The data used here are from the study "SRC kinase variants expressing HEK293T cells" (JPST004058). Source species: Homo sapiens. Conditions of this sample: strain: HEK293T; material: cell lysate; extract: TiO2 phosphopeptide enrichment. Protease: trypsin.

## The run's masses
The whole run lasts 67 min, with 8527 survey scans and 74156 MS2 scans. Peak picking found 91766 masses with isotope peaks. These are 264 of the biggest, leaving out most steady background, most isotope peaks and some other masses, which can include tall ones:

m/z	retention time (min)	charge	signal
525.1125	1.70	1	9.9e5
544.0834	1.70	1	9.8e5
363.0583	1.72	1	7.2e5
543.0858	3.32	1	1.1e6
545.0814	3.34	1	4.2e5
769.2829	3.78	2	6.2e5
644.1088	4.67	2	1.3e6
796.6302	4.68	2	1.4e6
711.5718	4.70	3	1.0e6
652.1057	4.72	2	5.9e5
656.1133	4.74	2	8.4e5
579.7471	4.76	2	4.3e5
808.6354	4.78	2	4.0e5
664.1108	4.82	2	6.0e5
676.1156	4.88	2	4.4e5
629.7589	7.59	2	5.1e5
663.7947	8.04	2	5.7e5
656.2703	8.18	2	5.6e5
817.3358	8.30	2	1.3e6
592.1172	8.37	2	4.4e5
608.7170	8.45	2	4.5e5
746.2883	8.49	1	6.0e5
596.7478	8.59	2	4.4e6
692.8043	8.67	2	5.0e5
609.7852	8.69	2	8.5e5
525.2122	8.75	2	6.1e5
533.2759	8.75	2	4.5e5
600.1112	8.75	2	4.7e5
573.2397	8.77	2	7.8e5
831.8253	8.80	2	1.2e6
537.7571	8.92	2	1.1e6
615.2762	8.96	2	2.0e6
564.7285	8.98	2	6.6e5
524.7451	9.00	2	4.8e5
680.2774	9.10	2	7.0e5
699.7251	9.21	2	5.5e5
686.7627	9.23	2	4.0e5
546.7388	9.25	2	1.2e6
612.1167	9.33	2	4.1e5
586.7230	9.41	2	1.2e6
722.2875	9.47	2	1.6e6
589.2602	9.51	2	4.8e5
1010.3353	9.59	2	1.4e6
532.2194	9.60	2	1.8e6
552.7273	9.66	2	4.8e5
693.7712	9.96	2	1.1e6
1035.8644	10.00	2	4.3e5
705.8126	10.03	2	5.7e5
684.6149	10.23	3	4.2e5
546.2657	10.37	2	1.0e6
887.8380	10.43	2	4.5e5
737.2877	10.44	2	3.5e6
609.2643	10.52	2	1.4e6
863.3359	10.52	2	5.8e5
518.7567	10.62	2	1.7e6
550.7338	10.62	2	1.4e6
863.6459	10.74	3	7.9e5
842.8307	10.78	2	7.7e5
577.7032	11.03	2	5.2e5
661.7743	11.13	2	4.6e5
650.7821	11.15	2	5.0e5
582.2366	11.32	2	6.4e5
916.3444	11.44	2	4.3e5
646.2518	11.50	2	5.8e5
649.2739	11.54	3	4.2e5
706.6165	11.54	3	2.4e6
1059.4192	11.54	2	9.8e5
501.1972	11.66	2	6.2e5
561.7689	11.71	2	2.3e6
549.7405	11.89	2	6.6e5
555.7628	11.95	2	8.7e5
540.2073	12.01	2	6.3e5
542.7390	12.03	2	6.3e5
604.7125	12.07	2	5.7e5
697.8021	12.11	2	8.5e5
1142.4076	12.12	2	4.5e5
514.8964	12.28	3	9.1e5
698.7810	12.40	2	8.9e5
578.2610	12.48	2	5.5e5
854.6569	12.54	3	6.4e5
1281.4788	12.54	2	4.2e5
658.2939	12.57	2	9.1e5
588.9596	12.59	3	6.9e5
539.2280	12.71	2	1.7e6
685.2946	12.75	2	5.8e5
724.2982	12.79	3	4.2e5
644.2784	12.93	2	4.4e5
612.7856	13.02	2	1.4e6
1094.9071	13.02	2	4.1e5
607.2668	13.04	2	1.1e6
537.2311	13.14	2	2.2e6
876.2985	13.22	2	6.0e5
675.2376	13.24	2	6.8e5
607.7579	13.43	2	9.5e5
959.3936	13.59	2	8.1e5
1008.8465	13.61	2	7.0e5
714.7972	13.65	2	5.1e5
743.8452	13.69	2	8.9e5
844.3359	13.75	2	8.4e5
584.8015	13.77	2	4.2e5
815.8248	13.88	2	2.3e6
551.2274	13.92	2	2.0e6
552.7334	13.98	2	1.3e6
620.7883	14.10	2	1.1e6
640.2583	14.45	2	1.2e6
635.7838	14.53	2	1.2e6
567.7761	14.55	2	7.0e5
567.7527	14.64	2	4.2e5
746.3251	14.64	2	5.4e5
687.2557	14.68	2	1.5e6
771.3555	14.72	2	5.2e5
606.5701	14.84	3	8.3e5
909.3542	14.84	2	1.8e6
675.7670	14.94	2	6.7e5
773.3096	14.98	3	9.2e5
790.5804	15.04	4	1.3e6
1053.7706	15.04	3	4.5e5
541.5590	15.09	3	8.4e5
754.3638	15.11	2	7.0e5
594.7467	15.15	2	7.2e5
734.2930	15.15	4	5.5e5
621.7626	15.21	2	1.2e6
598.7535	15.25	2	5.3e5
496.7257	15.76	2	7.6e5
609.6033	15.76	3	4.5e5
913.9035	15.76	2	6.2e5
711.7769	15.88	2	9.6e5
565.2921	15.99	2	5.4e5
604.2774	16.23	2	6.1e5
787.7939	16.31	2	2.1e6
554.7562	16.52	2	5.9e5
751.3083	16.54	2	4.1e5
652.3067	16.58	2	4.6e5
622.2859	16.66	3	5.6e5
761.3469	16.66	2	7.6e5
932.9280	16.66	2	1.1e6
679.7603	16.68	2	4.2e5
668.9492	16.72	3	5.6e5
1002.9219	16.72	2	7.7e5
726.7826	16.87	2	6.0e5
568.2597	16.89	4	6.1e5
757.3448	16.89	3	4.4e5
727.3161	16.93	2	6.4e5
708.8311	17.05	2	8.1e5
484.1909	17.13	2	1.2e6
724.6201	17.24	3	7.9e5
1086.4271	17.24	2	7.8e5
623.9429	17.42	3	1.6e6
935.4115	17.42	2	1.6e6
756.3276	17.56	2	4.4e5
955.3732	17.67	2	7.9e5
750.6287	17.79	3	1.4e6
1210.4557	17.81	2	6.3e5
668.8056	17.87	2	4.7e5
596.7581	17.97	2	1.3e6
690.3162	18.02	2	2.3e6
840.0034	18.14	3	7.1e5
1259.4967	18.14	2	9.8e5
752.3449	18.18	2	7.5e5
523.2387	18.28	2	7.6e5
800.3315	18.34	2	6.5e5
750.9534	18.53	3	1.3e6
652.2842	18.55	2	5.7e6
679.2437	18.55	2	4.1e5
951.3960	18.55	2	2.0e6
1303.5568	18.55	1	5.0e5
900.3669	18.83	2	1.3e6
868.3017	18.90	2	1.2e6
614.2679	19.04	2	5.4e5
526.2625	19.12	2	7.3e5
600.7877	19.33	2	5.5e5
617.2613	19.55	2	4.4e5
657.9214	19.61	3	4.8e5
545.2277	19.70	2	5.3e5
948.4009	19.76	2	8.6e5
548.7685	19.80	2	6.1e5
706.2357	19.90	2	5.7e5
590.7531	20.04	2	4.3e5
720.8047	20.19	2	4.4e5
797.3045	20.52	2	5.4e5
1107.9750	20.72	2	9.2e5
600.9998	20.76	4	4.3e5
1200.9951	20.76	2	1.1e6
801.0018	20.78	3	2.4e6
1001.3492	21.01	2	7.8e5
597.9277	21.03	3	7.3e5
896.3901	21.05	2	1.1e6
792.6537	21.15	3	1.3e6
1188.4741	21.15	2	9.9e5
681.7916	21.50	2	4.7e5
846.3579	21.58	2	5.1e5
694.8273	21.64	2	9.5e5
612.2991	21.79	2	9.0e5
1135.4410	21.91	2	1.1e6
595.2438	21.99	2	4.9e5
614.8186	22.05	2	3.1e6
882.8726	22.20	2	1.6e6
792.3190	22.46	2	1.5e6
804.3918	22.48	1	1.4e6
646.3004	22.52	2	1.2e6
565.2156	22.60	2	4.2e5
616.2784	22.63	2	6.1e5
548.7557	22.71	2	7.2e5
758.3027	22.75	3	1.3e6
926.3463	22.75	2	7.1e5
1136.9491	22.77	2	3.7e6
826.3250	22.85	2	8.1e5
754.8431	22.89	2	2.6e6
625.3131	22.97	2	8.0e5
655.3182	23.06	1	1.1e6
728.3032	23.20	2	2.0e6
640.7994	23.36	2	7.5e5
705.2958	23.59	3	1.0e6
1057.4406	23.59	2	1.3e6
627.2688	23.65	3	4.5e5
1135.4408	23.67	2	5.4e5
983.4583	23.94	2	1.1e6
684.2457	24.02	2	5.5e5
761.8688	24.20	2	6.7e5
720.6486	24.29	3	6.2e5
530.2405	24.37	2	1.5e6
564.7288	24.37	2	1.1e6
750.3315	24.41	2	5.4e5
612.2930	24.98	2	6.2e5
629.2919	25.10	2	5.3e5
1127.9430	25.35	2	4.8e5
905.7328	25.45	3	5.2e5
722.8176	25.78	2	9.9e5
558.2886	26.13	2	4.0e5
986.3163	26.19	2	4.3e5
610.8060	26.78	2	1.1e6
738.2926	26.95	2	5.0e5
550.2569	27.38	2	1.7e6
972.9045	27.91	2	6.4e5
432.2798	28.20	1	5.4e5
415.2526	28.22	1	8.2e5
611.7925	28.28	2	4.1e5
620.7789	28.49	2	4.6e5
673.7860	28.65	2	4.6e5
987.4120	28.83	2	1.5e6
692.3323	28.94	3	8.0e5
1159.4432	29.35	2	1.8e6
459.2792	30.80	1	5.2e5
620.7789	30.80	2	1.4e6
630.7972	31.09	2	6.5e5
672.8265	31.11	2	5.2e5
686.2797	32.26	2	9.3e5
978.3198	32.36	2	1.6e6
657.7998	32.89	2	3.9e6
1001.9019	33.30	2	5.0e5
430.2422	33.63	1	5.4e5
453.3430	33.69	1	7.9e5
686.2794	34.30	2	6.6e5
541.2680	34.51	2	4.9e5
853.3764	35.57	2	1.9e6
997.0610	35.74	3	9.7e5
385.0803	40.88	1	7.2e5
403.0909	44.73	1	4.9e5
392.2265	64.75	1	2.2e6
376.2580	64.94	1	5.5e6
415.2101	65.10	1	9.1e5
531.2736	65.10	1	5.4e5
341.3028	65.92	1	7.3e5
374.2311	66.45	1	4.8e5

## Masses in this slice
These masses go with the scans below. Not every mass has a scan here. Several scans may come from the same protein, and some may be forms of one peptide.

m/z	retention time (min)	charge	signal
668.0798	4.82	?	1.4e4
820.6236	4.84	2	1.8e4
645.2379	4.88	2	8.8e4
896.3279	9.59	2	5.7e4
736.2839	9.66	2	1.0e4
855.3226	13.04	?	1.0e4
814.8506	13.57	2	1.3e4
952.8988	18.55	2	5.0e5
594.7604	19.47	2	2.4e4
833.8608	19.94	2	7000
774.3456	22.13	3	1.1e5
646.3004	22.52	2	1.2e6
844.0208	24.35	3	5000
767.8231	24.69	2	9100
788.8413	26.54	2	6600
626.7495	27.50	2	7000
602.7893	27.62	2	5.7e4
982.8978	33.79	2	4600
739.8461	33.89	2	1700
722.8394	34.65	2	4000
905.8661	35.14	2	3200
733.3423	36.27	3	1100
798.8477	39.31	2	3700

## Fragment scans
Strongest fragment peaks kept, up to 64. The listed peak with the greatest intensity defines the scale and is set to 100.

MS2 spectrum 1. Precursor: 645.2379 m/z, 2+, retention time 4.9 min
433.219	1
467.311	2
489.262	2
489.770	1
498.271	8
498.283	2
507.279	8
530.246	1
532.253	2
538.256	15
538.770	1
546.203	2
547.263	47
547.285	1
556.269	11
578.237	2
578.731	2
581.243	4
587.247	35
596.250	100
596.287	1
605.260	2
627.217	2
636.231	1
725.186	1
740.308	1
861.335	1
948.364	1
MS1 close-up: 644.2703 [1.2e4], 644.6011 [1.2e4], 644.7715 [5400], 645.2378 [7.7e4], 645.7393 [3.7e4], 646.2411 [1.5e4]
Matches:
1. KRS(+79.97)IS(+79.97)ESS(+79.97)R, low
2. KRS(+79.97)ISES(+79.97)S(+79.97)R, very low
3. KRS(+79.97)IS(+79.97)ES(+79.97)SR, very low
Positional isomers that this scan does not fully resolve.
Ions assigned (first sequence): 596.250 (prec-H3PO4++); 627.217 (y5-H3PO4); 467.311 (b4-H3PO4); 861.335 (b6); 725.186 (y5); 636.231 (prec-H2O++); 547.285 (b4-H2O); 948.364 (b7); 740.308 (y6-H3PO4)

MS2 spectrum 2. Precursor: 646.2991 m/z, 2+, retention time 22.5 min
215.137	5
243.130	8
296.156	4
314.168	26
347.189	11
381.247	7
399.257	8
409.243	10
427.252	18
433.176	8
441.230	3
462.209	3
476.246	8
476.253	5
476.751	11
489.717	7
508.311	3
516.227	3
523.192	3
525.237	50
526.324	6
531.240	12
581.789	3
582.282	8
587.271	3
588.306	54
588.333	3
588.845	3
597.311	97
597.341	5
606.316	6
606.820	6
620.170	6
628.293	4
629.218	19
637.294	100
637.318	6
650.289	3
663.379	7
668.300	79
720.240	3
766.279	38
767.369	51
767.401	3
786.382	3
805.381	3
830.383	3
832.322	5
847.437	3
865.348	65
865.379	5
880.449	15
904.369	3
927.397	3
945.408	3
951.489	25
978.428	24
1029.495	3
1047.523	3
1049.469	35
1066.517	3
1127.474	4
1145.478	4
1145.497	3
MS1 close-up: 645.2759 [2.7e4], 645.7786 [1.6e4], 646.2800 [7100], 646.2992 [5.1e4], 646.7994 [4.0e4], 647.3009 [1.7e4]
Matches:
1. EIAIVHS(+79.97)DAEK, very high
Ions assigned: 637.294 (prec-H2O++); 597.311 (prec-H3PO4++); 668.300 (y6-H3PO4); 865.348 (y7); 767.369 (y7-H3PO4); 525.237 (y9++); 766.279 (y6); 1049.469 (y9); 314.168 (b3); 951.489 (y9-H3PO4); 978.428 (y8); 629.218 (y5); 427.252 (b4); 880.449 (y8-H3PO4); 531.240 (y5-H3PO4); 347.189 (y3); 409.243 (b4-H2O); 433.176 (y7++); 476.246 (y9-H3PO4++); 243.130 (b2); 399.257 (a4); 663.379 (b6); 489.717 (y8++); 526.324 (b5); 215.137 (a2); 296.156 (b3-H2O); 1145.478 (b10); 1127.474 (b10-H2O); 581.789 (y10++); 945.408 (b8); 508.311 (b5-H2O); 847.437 (b8-H3PO4); 830.383 (b7); 927.397 (b8-H2O); 516.227 (y9-H2O++); 1047.523 (b10-H3PO4)

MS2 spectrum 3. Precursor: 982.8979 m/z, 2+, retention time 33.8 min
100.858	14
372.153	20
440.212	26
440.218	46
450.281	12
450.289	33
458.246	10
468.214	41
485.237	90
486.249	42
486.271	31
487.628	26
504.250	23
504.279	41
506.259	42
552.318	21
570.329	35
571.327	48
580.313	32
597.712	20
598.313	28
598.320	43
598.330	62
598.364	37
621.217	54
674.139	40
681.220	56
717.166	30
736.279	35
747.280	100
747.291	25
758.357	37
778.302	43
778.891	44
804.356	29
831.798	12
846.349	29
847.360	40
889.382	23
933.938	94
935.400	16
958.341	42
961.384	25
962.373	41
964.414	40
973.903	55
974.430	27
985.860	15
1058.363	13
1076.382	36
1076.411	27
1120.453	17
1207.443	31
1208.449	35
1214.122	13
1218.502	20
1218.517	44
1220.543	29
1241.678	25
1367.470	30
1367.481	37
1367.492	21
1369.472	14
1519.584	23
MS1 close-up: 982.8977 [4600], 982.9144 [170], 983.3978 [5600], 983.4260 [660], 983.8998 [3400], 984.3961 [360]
Matches:
1. AGDQIIC(+57.02)MDDVY(+79.97)GGTNR, very high
Ions assigned: 747.280 (y6); 485.237 (b5); 973.903 (prec-H2O++); 1218.517 (b11); 598.320 (b6); 486.249 (y5-H2O); 468.214 (b5-NH3); 758.357 (b7); 1208.449 (y10 iso1); 570.329 (a6); 580.313 (b6-H2O); 1207.443 (y10); 1367.470 (y11); 846.349 (y7); 1076.411 (y9); 961.384 (y8); 504.250 (y5); 889.382 (b8); 372.153 (b4)

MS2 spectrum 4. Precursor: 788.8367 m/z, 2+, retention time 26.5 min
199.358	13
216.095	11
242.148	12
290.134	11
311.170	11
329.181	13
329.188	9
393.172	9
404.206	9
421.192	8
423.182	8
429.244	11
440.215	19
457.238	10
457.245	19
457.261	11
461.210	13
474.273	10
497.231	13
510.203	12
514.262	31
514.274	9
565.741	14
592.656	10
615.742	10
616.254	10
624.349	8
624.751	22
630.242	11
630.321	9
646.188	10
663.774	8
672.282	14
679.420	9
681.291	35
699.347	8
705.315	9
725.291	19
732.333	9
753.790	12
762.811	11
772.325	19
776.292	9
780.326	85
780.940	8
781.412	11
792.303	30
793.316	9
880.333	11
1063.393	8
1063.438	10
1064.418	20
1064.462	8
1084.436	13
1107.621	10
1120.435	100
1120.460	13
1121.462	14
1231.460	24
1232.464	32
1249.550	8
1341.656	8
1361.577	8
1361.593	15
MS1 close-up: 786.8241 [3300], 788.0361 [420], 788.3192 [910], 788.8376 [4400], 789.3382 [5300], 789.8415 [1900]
Matches:
1. SQLQGPSSSEY(+79.97)WK, high
Ions assigned: 1120.435 (y9); 780.326 (prec-NH3++); 681.291 (y11++); 1232.464 (y10-NH3 iso1); 514.262 (b5); 792.303 (y5); 1231.460 (y10-NH3); 624.751 (y10++); 440.215 (b4-NH3); 672.282 (y11-H2O++); 497.231 (b5-NH3); 329.181 (b3); 242.148 (QL internal); 216.095 (b2); 429.244 (a4); 311.170 (b3-H2O); 646.188 (SEY(+79.97)W internal); 615.742 (y10-H2O++); 457.238 (b4); 1361.577 (y11)

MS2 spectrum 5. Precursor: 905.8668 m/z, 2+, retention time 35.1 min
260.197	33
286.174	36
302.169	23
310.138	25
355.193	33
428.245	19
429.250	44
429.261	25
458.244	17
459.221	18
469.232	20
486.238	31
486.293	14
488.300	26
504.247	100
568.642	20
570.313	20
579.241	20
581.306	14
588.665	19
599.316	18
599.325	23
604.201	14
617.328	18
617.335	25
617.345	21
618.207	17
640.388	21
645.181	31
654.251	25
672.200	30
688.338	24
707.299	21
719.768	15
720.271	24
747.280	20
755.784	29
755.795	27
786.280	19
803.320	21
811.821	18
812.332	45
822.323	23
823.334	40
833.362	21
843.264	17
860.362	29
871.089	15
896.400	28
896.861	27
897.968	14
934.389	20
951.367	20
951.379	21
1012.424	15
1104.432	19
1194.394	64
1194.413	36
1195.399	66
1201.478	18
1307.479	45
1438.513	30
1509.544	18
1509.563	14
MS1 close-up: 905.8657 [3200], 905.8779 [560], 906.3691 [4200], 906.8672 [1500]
Matches:
1. STLAMIY(+79.97)EDQGDMEK, very high
Ions assigned: 504.247 (b5); 1195.399 (y9 iso1); 1194.394 (y9); 1307.479 (y10); 429.250 (LAMI internal); 286.174 (TLA internal); 355.193 (b4-H2O); 486.238 (b5-H2O); 1438.513 (y11); 860.362 (b7); 896.861 (prec-H2O++); 617.335 (b6); 654.251 (y10++); 720.271 (y11++ iso1); 302.169 (b3); 822.323 (y7); 599.325 (b6-H2O); 707.299 (y6); 803.320 (y13-NH3++); 951.367 (y8); 579.241 (y5); 1104.432 (b9); 811.821 (y13++); 719.768 (y11++); 1509.563 (y12)

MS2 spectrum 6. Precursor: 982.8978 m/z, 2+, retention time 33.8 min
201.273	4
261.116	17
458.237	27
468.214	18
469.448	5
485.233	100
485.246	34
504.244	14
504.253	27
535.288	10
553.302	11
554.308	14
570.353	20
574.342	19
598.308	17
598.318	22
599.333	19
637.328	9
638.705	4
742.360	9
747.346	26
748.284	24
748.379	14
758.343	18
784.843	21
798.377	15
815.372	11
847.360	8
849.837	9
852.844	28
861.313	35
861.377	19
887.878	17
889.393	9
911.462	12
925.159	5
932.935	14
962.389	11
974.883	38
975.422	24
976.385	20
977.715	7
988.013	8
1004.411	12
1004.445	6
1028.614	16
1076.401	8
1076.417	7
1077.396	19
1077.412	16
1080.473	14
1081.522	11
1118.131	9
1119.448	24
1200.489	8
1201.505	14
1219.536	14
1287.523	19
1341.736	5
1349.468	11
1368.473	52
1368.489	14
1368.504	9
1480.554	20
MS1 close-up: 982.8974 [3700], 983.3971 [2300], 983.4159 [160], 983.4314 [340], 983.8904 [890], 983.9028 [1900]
Same precursor as scan 3 and at about the same time. Recurring here: scan 3's b5, b6, b7, b8, y5 and y9.
Matches:
1. AGDQIIC(+57.02)MDDVY(+79.97)GGTNR, high
Ions assigned: 485.233 (b5); 852.844 (y14-NH3++); 504.253 (y5); 1119.448 (b10); 598.318 (b6); 1480.554 (y12); 468.214 (b5-NH3); 758.343 (b7); 1201.505 (b11-NH3); 1004.411 (b9); 1349.468 (y11-H2O); 889.393 (b8); 1076.401 (y9); 1200.489 (b11-H2O)

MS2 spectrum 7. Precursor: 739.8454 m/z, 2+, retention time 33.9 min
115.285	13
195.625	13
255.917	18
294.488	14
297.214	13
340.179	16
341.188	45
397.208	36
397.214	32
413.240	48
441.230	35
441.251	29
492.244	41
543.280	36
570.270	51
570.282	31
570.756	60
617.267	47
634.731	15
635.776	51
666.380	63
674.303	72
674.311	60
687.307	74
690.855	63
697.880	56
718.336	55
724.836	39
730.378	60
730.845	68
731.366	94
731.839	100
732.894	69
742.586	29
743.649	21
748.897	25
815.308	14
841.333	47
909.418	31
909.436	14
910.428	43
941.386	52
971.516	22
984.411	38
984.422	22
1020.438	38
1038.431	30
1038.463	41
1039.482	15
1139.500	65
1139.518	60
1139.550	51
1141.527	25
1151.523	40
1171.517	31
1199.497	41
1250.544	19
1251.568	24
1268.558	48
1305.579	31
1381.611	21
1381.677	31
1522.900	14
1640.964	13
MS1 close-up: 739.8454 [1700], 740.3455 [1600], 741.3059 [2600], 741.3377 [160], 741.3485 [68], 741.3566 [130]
Matches:
1. PLETEY(+79.97)GLSVYK, high
2. PLETEYGLSVY(+79.97)K, very low
Positional isomers that this scan does not fully resolve.
Ions assigned (first sequence): 730.845 (prec-H2O++); 1139.500 (y9); 666.380 (y6); 690.855 (prec-H3PO4++); 413.240 (a4); 1268.558 (y10); 1038.463 (y8); 1151.523 (b10-H2O); 1020.438 (y8-H2O); 441.230 (b4); 909.418 (y7); 570.282 (b5); 1381.611 (y11); 1250.544 (y10-H2O)

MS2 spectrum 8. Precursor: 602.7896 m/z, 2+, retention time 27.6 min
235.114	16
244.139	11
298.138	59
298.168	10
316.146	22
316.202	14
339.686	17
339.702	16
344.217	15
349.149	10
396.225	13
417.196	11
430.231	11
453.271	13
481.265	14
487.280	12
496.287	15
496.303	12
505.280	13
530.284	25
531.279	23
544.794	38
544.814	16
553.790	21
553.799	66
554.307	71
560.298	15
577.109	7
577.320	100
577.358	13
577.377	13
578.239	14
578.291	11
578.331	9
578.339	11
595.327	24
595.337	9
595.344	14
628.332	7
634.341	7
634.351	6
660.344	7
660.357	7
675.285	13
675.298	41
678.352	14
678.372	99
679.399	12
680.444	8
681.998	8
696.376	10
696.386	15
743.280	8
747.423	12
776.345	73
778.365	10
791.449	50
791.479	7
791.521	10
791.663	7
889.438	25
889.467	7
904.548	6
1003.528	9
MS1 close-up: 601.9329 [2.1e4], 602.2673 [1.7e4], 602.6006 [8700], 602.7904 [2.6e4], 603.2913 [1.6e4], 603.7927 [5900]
Matches:
1. DSLITPHVS(+79.97)R, very high
Ions assigned: 577.320 (y5-H3PO4); 678.372 (y6-H3PO4); 776.345 (y6); 553.799 (prec-H3PO4++); 298.138 (b3-H2O); 791.449 (y7-H3PO4); 675.298 (y5); 889.438 (y7); 530.284 (b5); 316.146 (b3); 339.686 (y6-H3PO4++); 496.287 (y9-H3PO4++); 578.239 (y4); 396.225 (y7-H3PO4++); 244.139 (y2-H3PO4); 904.548 (y8-H3PO4)

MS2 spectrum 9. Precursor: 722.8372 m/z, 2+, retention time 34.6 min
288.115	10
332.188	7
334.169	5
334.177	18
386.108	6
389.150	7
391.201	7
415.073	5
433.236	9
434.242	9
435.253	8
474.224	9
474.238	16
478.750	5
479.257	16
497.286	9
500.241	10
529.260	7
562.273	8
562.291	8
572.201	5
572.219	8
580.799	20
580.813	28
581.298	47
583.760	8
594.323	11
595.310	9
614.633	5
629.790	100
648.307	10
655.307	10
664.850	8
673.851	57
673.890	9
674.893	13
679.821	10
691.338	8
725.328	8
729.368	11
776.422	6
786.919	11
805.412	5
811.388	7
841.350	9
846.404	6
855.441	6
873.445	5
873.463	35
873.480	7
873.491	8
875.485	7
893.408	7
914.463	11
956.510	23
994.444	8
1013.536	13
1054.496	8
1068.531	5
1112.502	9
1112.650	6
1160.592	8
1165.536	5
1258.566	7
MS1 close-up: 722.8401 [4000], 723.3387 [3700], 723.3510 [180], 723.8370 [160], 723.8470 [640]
Matches:
1. SVFGT(+79.97)PTLETANK, very high
Ions assigned: 629.790 (y11++); 673.851 (prec-H3PO4++); 873.463 (y8); 956.510 (y9-H3PO4); 580.799 (y11-H3PO4++); 334.177 (b3); 474.238 (b5-H3PO4); 1013.536 (y10-H3PO4); 914.463 (b9-H3PO4); 433.236 (y4); 572.219 (b5); 1160.592 (y11-H3PO4); 994.444 (b9-H2O); 1054.496 (y9); 562.291 (y5); 1258.566 (y11); 391.201 (b4); 332.188 (y3); 776.422 (y7); 855.441 (y8-H2O); 478.750 (y9-H3PO4++)

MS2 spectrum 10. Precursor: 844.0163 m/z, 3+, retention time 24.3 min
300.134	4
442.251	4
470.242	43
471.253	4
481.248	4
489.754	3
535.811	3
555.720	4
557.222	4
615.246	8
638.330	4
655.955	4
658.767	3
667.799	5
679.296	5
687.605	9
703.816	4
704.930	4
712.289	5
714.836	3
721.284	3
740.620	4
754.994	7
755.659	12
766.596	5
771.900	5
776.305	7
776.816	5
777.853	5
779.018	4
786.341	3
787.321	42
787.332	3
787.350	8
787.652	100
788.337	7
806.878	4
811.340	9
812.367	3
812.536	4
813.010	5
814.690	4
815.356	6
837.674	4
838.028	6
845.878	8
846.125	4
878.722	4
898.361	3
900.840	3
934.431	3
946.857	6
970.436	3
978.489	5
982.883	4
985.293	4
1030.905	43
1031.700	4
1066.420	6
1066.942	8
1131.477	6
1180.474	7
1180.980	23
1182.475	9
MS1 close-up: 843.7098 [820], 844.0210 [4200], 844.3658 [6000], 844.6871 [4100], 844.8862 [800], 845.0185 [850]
Matches:
1. AVPMAPAPAS(+79.97)PGSSNDSSARS(+79.97)QER, very low
2. AVPMAPAPAS(+79.97)PGSSNDS(+79.97)SARSQER, very low
3. AVPMAPAPAS(+79.97)PGSSNDSS(+79.97)ARSQER, very low
4. AVPMAPAPASPGS(+79.97)SNDSSARS(+79.97)QER, very low
Positional isomers that this scan does not fully resolve.
Ions assigned (first sequence): 1030.905 (y19++); 470.242 (b5); 615.246 (y10++); 1180.474 (y22++); 946.857 (y17++); 1131.477 (y22-H3PO4++); 1066.420 (y20++); 300.134 (PMA internal); 638.330 (b7); 658.767 (y11++)

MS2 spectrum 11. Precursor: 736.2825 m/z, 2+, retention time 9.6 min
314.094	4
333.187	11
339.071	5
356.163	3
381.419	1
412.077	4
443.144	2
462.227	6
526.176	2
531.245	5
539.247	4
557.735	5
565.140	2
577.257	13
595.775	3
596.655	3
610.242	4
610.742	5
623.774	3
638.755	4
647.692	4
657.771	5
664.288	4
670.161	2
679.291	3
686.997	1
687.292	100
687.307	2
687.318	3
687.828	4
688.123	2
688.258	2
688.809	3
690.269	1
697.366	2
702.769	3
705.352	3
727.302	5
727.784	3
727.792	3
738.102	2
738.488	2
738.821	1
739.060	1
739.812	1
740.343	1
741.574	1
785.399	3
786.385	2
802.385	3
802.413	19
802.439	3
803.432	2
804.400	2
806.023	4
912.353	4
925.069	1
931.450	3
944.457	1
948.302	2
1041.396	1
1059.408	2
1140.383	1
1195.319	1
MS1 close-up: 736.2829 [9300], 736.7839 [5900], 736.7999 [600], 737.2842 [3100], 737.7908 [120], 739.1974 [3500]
Matches:
1. S(+79.97)DEEEPKDESAR, very high
Ions assigned: 687.292 (prec-H3PO4++); 802.413 (y7); 577.257 (y5); 333.187 (y3); 462.227 (y4); 912.353 (b8-H3PO4); 314.094 (b3-H3PO4); 412.077 (b3); 931.450 (y8); 705.352 (y6); 670.161 (b5); 443.144 (b4-H3PO4); 1041.396 (b9-H3PO4)

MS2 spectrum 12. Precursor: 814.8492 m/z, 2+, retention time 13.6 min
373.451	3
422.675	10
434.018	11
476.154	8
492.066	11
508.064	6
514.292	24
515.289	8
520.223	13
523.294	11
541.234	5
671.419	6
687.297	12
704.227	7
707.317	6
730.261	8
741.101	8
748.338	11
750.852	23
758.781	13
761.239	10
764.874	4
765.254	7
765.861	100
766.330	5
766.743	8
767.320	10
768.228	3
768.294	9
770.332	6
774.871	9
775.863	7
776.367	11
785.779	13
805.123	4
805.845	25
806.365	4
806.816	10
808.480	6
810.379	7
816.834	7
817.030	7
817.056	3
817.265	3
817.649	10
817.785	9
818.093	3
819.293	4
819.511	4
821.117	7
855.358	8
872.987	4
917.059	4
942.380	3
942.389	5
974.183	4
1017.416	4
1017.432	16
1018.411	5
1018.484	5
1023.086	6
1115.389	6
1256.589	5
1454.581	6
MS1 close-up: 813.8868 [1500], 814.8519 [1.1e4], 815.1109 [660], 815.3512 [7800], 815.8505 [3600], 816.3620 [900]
Matches:
1. RTDANESSSS(+79.97)PEIR, low
2. RTDANESS(+79.97)SSPEIR, very low
3. RTDANESSS(+79.97)SPEIR, very low
4. RTDANES(+79.97)SSSPEIR, very low
Positional isomers that this scan does not fully resolve.
Ions assigned (first sequence): 765.861 (prec-H3PO4++); 805.845 (prec-H2O++); 514.292 (y4); 687.297 (b6); 422.675 (b8-NH3++); 855.358 (y7); 1115.389 (b10); 1454.581 (b13); 541.234 (b5-NH3); 942.389 (y8); 1018.411 (b10-H3PO4 iso1); 1017.416 (b10-H3PO4)

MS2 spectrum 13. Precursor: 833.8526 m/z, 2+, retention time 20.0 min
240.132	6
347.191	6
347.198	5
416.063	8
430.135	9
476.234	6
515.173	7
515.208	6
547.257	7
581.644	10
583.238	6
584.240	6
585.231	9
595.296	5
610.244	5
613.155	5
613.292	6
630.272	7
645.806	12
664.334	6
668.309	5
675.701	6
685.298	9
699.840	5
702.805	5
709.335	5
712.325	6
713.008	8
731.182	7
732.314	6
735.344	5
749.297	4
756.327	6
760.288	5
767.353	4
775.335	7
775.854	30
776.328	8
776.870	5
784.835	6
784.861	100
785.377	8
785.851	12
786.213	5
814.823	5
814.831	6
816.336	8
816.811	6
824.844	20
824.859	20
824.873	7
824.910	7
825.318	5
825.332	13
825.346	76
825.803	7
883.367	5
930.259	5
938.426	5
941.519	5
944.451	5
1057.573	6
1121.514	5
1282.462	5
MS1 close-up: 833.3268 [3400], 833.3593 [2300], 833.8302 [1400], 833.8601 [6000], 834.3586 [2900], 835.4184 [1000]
Matches:
1. EDSNS(+79.97)LTLNHEAEK, low
2. EDSNSLT(+79.97)LNHEAEK, very low
3. EDS(+79.97)NSLTLNHEAEK, very low
Positional isomers that this scan does not fully resolve.
Ions assigned (first sequence): 784.861 (prec-H3PO4++); 824.844 (prec-H2O++); 825.332 (prec-NH3++); 515.173 (b5-H3PO4); 476.234 (y4); 347.191 (y3); 613.292 (y5); 709.335 (y6-H2O); 613.155 (b5); 668.309 (y11++); 702.805 (y12-H2O++)

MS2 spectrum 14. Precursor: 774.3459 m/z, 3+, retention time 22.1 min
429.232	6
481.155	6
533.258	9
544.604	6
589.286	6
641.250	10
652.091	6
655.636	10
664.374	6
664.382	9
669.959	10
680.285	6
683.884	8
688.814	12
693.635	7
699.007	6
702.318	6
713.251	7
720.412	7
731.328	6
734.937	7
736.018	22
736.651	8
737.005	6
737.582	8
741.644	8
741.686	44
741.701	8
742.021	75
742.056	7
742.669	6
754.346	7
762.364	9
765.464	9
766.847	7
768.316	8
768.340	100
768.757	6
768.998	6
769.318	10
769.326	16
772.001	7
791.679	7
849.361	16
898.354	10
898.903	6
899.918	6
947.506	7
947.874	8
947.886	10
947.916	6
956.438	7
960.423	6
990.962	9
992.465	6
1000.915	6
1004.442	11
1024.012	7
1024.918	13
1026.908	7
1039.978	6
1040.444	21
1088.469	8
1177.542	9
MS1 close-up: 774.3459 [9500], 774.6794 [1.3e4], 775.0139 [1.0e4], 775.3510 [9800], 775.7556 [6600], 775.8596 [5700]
Matches:
1. EIAIVHS(+79.97)DAEKEQEEEEQK, high
Ions assigned: 768.340 (prec-H2O+++); 742.021 (prec-H3PO4+++ iso1); 741.686 (prec-H3PO4+++); 849.361 (y14-H3PO4++); 688.814 (y11++); 1004.442 (y16++); 669.959 (y16+++); 947.886 (y15++); 898.354 (y14++); 533.258 (y4); 990.962 (y17-H3PO4++); 693.635 (y17+++); 731.328 (y18+++); 898.903 (y15-H3PO4++)

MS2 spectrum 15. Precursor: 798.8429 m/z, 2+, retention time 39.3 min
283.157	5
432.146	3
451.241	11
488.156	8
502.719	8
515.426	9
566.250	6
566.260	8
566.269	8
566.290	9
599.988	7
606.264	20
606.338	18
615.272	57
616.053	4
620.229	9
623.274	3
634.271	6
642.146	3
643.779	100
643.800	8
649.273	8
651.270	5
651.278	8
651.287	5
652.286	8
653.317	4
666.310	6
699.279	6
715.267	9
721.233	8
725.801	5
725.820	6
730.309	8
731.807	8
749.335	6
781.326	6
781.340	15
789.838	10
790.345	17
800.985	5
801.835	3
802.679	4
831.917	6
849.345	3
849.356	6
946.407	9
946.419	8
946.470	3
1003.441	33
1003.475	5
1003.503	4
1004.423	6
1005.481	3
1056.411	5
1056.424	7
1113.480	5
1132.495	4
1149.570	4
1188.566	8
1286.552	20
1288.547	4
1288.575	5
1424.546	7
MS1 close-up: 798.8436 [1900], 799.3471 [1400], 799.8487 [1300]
Matches:
1. FYGPEGPY(+79.97)GVFAGR, high
Ions assigned: 643.779 (y12++); 615.272 (y11++); 1003.441 (y9); 606.264 (y11-H2O++); 1286.552 (y12); 606.338 (y6); 790.345 (prec-NH3++); 789.838 (prec-H2O++); 730.309 (b7-H2O); 946.419 (y8); 651.278 (b6); 849.356 (y7); 1132.495 (y10)

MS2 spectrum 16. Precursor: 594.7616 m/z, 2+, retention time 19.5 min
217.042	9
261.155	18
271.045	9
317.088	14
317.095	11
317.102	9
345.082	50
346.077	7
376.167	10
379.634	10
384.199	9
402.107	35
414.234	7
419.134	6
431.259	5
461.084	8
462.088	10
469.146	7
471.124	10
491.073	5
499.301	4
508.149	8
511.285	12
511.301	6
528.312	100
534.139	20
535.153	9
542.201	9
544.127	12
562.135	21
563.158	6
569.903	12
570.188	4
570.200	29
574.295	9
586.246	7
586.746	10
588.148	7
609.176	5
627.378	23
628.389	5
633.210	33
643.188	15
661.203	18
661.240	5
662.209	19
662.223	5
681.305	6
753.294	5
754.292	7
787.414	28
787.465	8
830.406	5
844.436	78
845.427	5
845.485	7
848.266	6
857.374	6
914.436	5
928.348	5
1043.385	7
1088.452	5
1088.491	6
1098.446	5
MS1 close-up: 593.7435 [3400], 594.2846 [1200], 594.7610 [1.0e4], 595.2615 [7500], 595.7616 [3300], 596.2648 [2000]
Matches:
1. TY(+79.97)GC(+57.02)VPVANK, very high
Ions assigned: 528.312 (y5); 844.436 (y8); 345.082 (b2); 402.107 (b3); 633.210 (a5); 787.414 (y7); 627.378 (y6); 562.135 (b4); 534.139 (a4); 261.155 (y2); 661.203 (b5); 643.188 (b5-H2O); 317.088 (a2); 511.285 (y5-NH3); 544.127 (b4-H2O); 586.746 (prec-NH3++ iso1); 461.084 (Y(+79.97)GC(+57.02) internal); 586.246 (prec-NH3++); 414.234 (y4-NH3); 928.348 (b8); 431.259 (y4)

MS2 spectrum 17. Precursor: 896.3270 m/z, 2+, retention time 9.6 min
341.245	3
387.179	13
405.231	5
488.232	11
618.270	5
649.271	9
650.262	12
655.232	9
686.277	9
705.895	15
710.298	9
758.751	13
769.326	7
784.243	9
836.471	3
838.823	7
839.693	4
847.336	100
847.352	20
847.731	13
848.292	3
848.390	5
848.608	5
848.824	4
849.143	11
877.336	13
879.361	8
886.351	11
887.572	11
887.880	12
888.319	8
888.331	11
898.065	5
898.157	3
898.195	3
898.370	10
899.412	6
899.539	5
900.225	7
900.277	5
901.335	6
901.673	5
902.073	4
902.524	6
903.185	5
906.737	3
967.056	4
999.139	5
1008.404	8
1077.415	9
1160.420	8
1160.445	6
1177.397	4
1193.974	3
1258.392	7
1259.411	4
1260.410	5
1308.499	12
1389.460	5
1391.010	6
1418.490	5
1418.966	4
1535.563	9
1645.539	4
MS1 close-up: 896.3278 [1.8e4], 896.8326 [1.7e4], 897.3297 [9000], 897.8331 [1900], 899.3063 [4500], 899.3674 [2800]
Matches:
1. RSEDES(+79.97)ETEDEEEK, high
2. RS(+79.97)EDESETEDEEEK, very low
Positional isomers that this scan does not fully resolve.
Ions assigned (first sequence): 847.336 (prec-H3PO4++); 758.751 (b12++); 686.277 (b6-H3PO4); 784.243 (b6); 1077.415 (y9-H3PO4); 649.271 (y5); 879.361 (y7); 1008.404 (y8); 1258.392 (b10); 1160.445 (b10-H3PO4); 1645.539 (b13)

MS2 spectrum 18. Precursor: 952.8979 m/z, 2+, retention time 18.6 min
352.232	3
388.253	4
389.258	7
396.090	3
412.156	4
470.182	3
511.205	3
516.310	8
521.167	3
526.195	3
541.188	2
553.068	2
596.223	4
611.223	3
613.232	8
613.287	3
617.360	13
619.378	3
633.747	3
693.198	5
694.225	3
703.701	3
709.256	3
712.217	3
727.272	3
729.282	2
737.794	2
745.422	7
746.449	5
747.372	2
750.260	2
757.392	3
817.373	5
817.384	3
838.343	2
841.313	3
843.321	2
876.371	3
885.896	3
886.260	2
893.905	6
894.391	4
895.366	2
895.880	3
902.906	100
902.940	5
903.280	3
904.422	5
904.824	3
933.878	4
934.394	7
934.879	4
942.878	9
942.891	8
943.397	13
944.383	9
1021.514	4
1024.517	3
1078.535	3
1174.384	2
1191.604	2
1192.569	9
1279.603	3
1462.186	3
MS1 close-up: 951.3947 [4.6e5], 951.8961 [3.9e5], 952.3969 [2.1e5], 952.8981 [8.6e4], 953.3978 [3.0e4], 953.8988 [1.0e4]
Matches:
1. KEY(+79.97)EEIMRDY(+79.97)IQK, low
Ions assigned: 944.383 (prec-NH3++); 388.253 (y3); 750.260 (b10-H2O++); 729.282 (y5-NH3)

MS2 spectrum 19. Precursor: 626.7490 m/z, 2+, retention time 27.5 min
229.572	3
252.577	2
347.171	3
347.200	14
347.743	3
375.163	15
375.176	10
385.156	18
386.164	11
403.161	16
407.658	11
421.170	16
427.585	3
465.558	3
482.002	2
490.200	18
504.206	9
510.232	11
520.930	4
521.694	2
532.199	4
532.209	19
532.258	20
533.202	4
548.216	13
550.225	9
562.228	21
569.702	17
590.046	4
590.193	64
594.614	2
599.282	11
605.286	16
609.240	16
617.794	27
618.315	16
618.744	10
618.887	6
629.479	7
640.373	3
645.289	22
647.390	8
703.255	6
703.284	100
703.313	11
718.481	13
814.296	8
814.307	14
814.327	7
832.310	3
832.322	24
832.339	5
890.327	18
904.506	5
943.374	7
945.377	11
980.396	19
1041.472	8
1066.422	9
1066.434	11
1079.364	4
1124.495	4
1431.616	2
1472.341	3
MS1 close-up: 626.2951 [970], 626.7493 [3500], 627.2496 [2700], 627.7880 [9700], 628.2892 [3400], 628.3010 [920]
Matches:
1. EGSFELY(+79.97)GDR, very high
Ions assigned: 703.284 (y5); 590.193 (y4); 832.322 (y6); 645.289 (b6-H2O); 562.228 (y9++); 490.200 (y7++); 403.161 (b4-H2O); 421.170 (b4); 814.307 (y6-H2O); 407.658 (y6-H2O++); 550.225 (b5); 1066.422 (y8); 532.199 (b5-H2O); 347.171 (y3)

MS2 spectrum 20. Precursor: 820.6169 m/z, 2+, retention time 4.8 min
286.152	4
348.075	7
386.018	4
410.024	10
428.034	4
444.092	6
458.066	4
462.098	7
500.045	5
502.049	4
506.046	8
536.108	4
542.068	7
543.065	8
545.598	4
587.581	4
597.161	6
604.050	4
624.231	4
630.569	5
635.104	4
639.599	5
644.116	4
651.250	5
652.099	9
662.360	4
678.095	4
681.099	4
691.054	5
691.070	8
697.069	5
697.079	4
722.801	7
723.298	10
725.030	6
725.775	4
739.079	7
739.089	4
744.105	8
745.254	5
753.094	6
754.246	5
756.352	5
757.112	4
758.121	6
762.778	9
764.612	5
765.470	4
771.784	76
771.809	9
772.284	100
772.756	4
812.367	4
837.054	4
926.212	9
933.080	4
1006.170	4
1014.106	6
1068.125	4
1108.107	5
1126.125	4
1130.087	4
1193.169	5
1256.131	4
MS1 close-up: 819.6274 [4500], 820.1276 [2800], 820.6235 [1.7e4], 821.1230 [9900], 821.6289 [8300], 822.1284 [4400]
Matches: unknown

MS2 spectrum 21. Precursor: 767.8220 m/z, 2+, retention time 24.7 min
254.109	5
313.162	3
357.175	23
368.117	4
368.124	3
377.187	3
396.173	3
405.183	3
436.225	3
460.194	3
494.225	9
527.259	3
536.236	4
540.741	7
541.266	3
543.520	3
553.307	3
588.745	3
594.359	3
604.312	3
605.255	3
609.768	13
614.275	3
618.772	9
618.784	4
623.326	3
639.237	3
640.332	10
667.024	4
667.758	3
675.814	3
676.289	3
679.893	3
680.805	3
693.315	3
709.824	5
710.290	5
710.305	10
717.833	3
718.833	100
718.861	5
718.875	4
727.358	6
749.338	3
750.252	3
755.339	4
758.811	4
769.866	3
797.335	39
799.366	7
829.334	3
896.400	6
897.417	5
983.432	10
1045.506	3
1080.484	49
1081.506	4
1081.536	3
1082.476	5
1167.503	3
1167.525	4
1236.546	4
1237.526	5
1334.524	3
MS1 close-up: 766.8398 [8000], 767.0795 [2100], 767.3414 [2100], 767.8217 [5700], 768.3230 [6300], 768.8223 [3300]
Matches:
1. SIS(+79.97)SPSVSSETMDK, high
2. SISS(+79.97)PSVSSETMDK, very low
Positional isomers that this scan does not fully resolve.
Ions assigned (first sequence): 718.833 (prec-H3PO4++); 1080.484 (y10); 797.335 (y7); 357.175 (b4-H3PO4); 983.432 (y9); 710.305 (y6); 640.332 (b7-H3PO4); 618.772 (y12-H3PO4++); 494.225 (y4); 540.741 (y10++); 727.358 (b8-H3PO4); 896.400 (y8); 758.811 (prec-H2O++); 1167.525 (y11); 1236.546 (y12-H3PO4); 639.237 (b6); 667.758 (y12++); 368.124 (b3); 1334.524 (y12); 605.255 (y5-H2O); 541.266 (b6-H3PO4)

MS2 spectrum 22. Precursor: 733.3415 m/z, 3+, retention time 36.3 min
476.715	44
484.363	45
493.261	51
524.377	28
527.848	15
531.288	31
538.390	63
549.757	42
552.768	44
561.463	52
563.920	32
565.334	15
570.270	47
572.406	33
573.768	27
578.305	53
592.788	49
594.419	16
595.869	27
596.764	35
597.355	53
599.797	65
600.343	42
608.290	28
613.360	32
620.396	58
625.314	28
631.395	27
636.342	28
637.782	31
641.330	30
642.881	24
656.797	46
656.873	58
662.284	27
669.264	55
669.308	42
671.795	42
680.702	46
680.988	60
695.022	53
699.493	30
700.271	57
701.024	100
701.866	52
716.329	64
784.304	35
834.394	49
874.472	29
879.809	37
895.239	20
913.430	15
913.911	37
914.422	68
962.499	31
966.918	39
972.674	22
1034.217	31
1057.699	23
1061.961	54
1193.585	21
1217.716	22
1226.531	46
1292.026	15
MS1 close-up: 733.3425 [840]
Matches:
1. GTVNVTREDS(+79.97)PSEDPVFLR, moderate
2. GTVNVT(+79.97)REDSPSEDPVFLR, very low
Positional isomers that this scan does not fully resolve.
Ions assigned (first sequence): 1226.531 (y10); 913.911 (y15++); 784.304 (b14++); 962.499 (y8); 662.284 (b12++); 631.395 (y5)

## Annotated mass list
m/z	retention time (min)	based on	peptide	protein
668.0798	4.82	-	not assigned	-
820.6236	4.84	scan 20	not assigned	-
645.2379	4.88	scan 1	KRS(+79.97)IS(+79.97)ESS(+79.97)R (only a guess)	PNN, if the peptide is right
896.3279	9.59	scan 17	RSEDES(+79.97)ETEDEEEK (site uncertain)	MCM3
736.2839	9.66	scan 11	S(+79.97)DEEEPKDESAR	PGRMC1
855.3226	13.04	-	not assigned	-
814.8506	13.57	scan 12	RTDANESSSS(+79.97)PEIR (site uncertain)	L3MBTL3
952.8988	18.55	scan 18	KEY(+79.97)EEIMRDY(+79.97)IQK (uncertain)	UBTF, if the peptide is right
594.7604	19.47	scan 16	TY(+79.97)GC(+57.02)VPVANK	SPAG7
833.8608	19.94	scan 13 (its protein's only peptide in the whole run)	EDSNS(+79.97)LTLNHEAEK (site uncertain)	RABEPK (rests on one peptide)
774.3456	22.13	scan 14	EIAIVHS(+79.97)DAEKEQEEEEQK	PNN
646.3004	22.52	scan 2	EIAIVHS(+79.97)DAEK	PNN
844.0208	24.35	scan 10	AVPMAPAPAS(+79.97)PGSSNDSSARS(+79.97)QER (only a guess)	MAP1S, if the peptide is right
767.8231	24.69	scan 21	SIS(+79.97)SPSVSSETMDK (site uncertain)	RANBP2
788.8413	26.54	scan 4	SQLQGPSSSEY(+79.97)WK	CUX1
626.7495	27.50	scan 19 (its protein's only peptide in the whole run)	EGSFELY(+79.97)GDR	OSCP1 (rests on one peptide)
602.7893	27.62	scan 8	DSLITPHVS(+79.97)R	RANBP2 (or a close relative)
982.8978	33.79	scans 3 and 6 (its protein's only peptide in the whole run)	AGDQIIC(+57.02)MDDVY(+79.97)GGTNR	CTH (rests on one peptide)
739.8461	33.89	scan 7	PLETEY(+79.97)GLSVYK (site uncertain)	MCM3
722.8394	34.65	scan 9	SVFGT(+79.97)PTLETANK	RANBP2
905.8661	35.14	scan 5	STLAMIY(+79.97)EDQGDMEK	GTF3C3
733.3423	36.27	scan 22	GTVNVTREDS(+79.97)PSEDPVFLR (site uncertain)	PRKG1
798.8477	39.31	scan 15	FYGPEGPY(+79.97)GVFAGR	PGRMC1

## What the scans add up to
- Scans 2 and 14: 2 peptides of Pinin (PNN, Q9H307). These scans cover residues 341-359 of its 717 residues. Scan 1 may belong here too.
- Scans 7 and 17: 2 peptides of DNA replication licensing factor MCM3 (MCM3, P25205). These scans cover residues 183-194 and 667-680 of its 808 residues.
- Scans 8, 9 and 21: 3 peptides of E3 SUMO-protein ligase RanBP2 (RANBP2, P49792). These scans cover residues 1140-1152, 2446-2455 and 2802-2815 of its 3224 residues. 1 of the peptides could also come from a close relative.
- Scans 11 and 15: 2 peptides of Membrane-associated progesterone receptor component 1 (PGRMC1, O00264). These scans cover residues 106-119 and 181-192 of its 195 residues.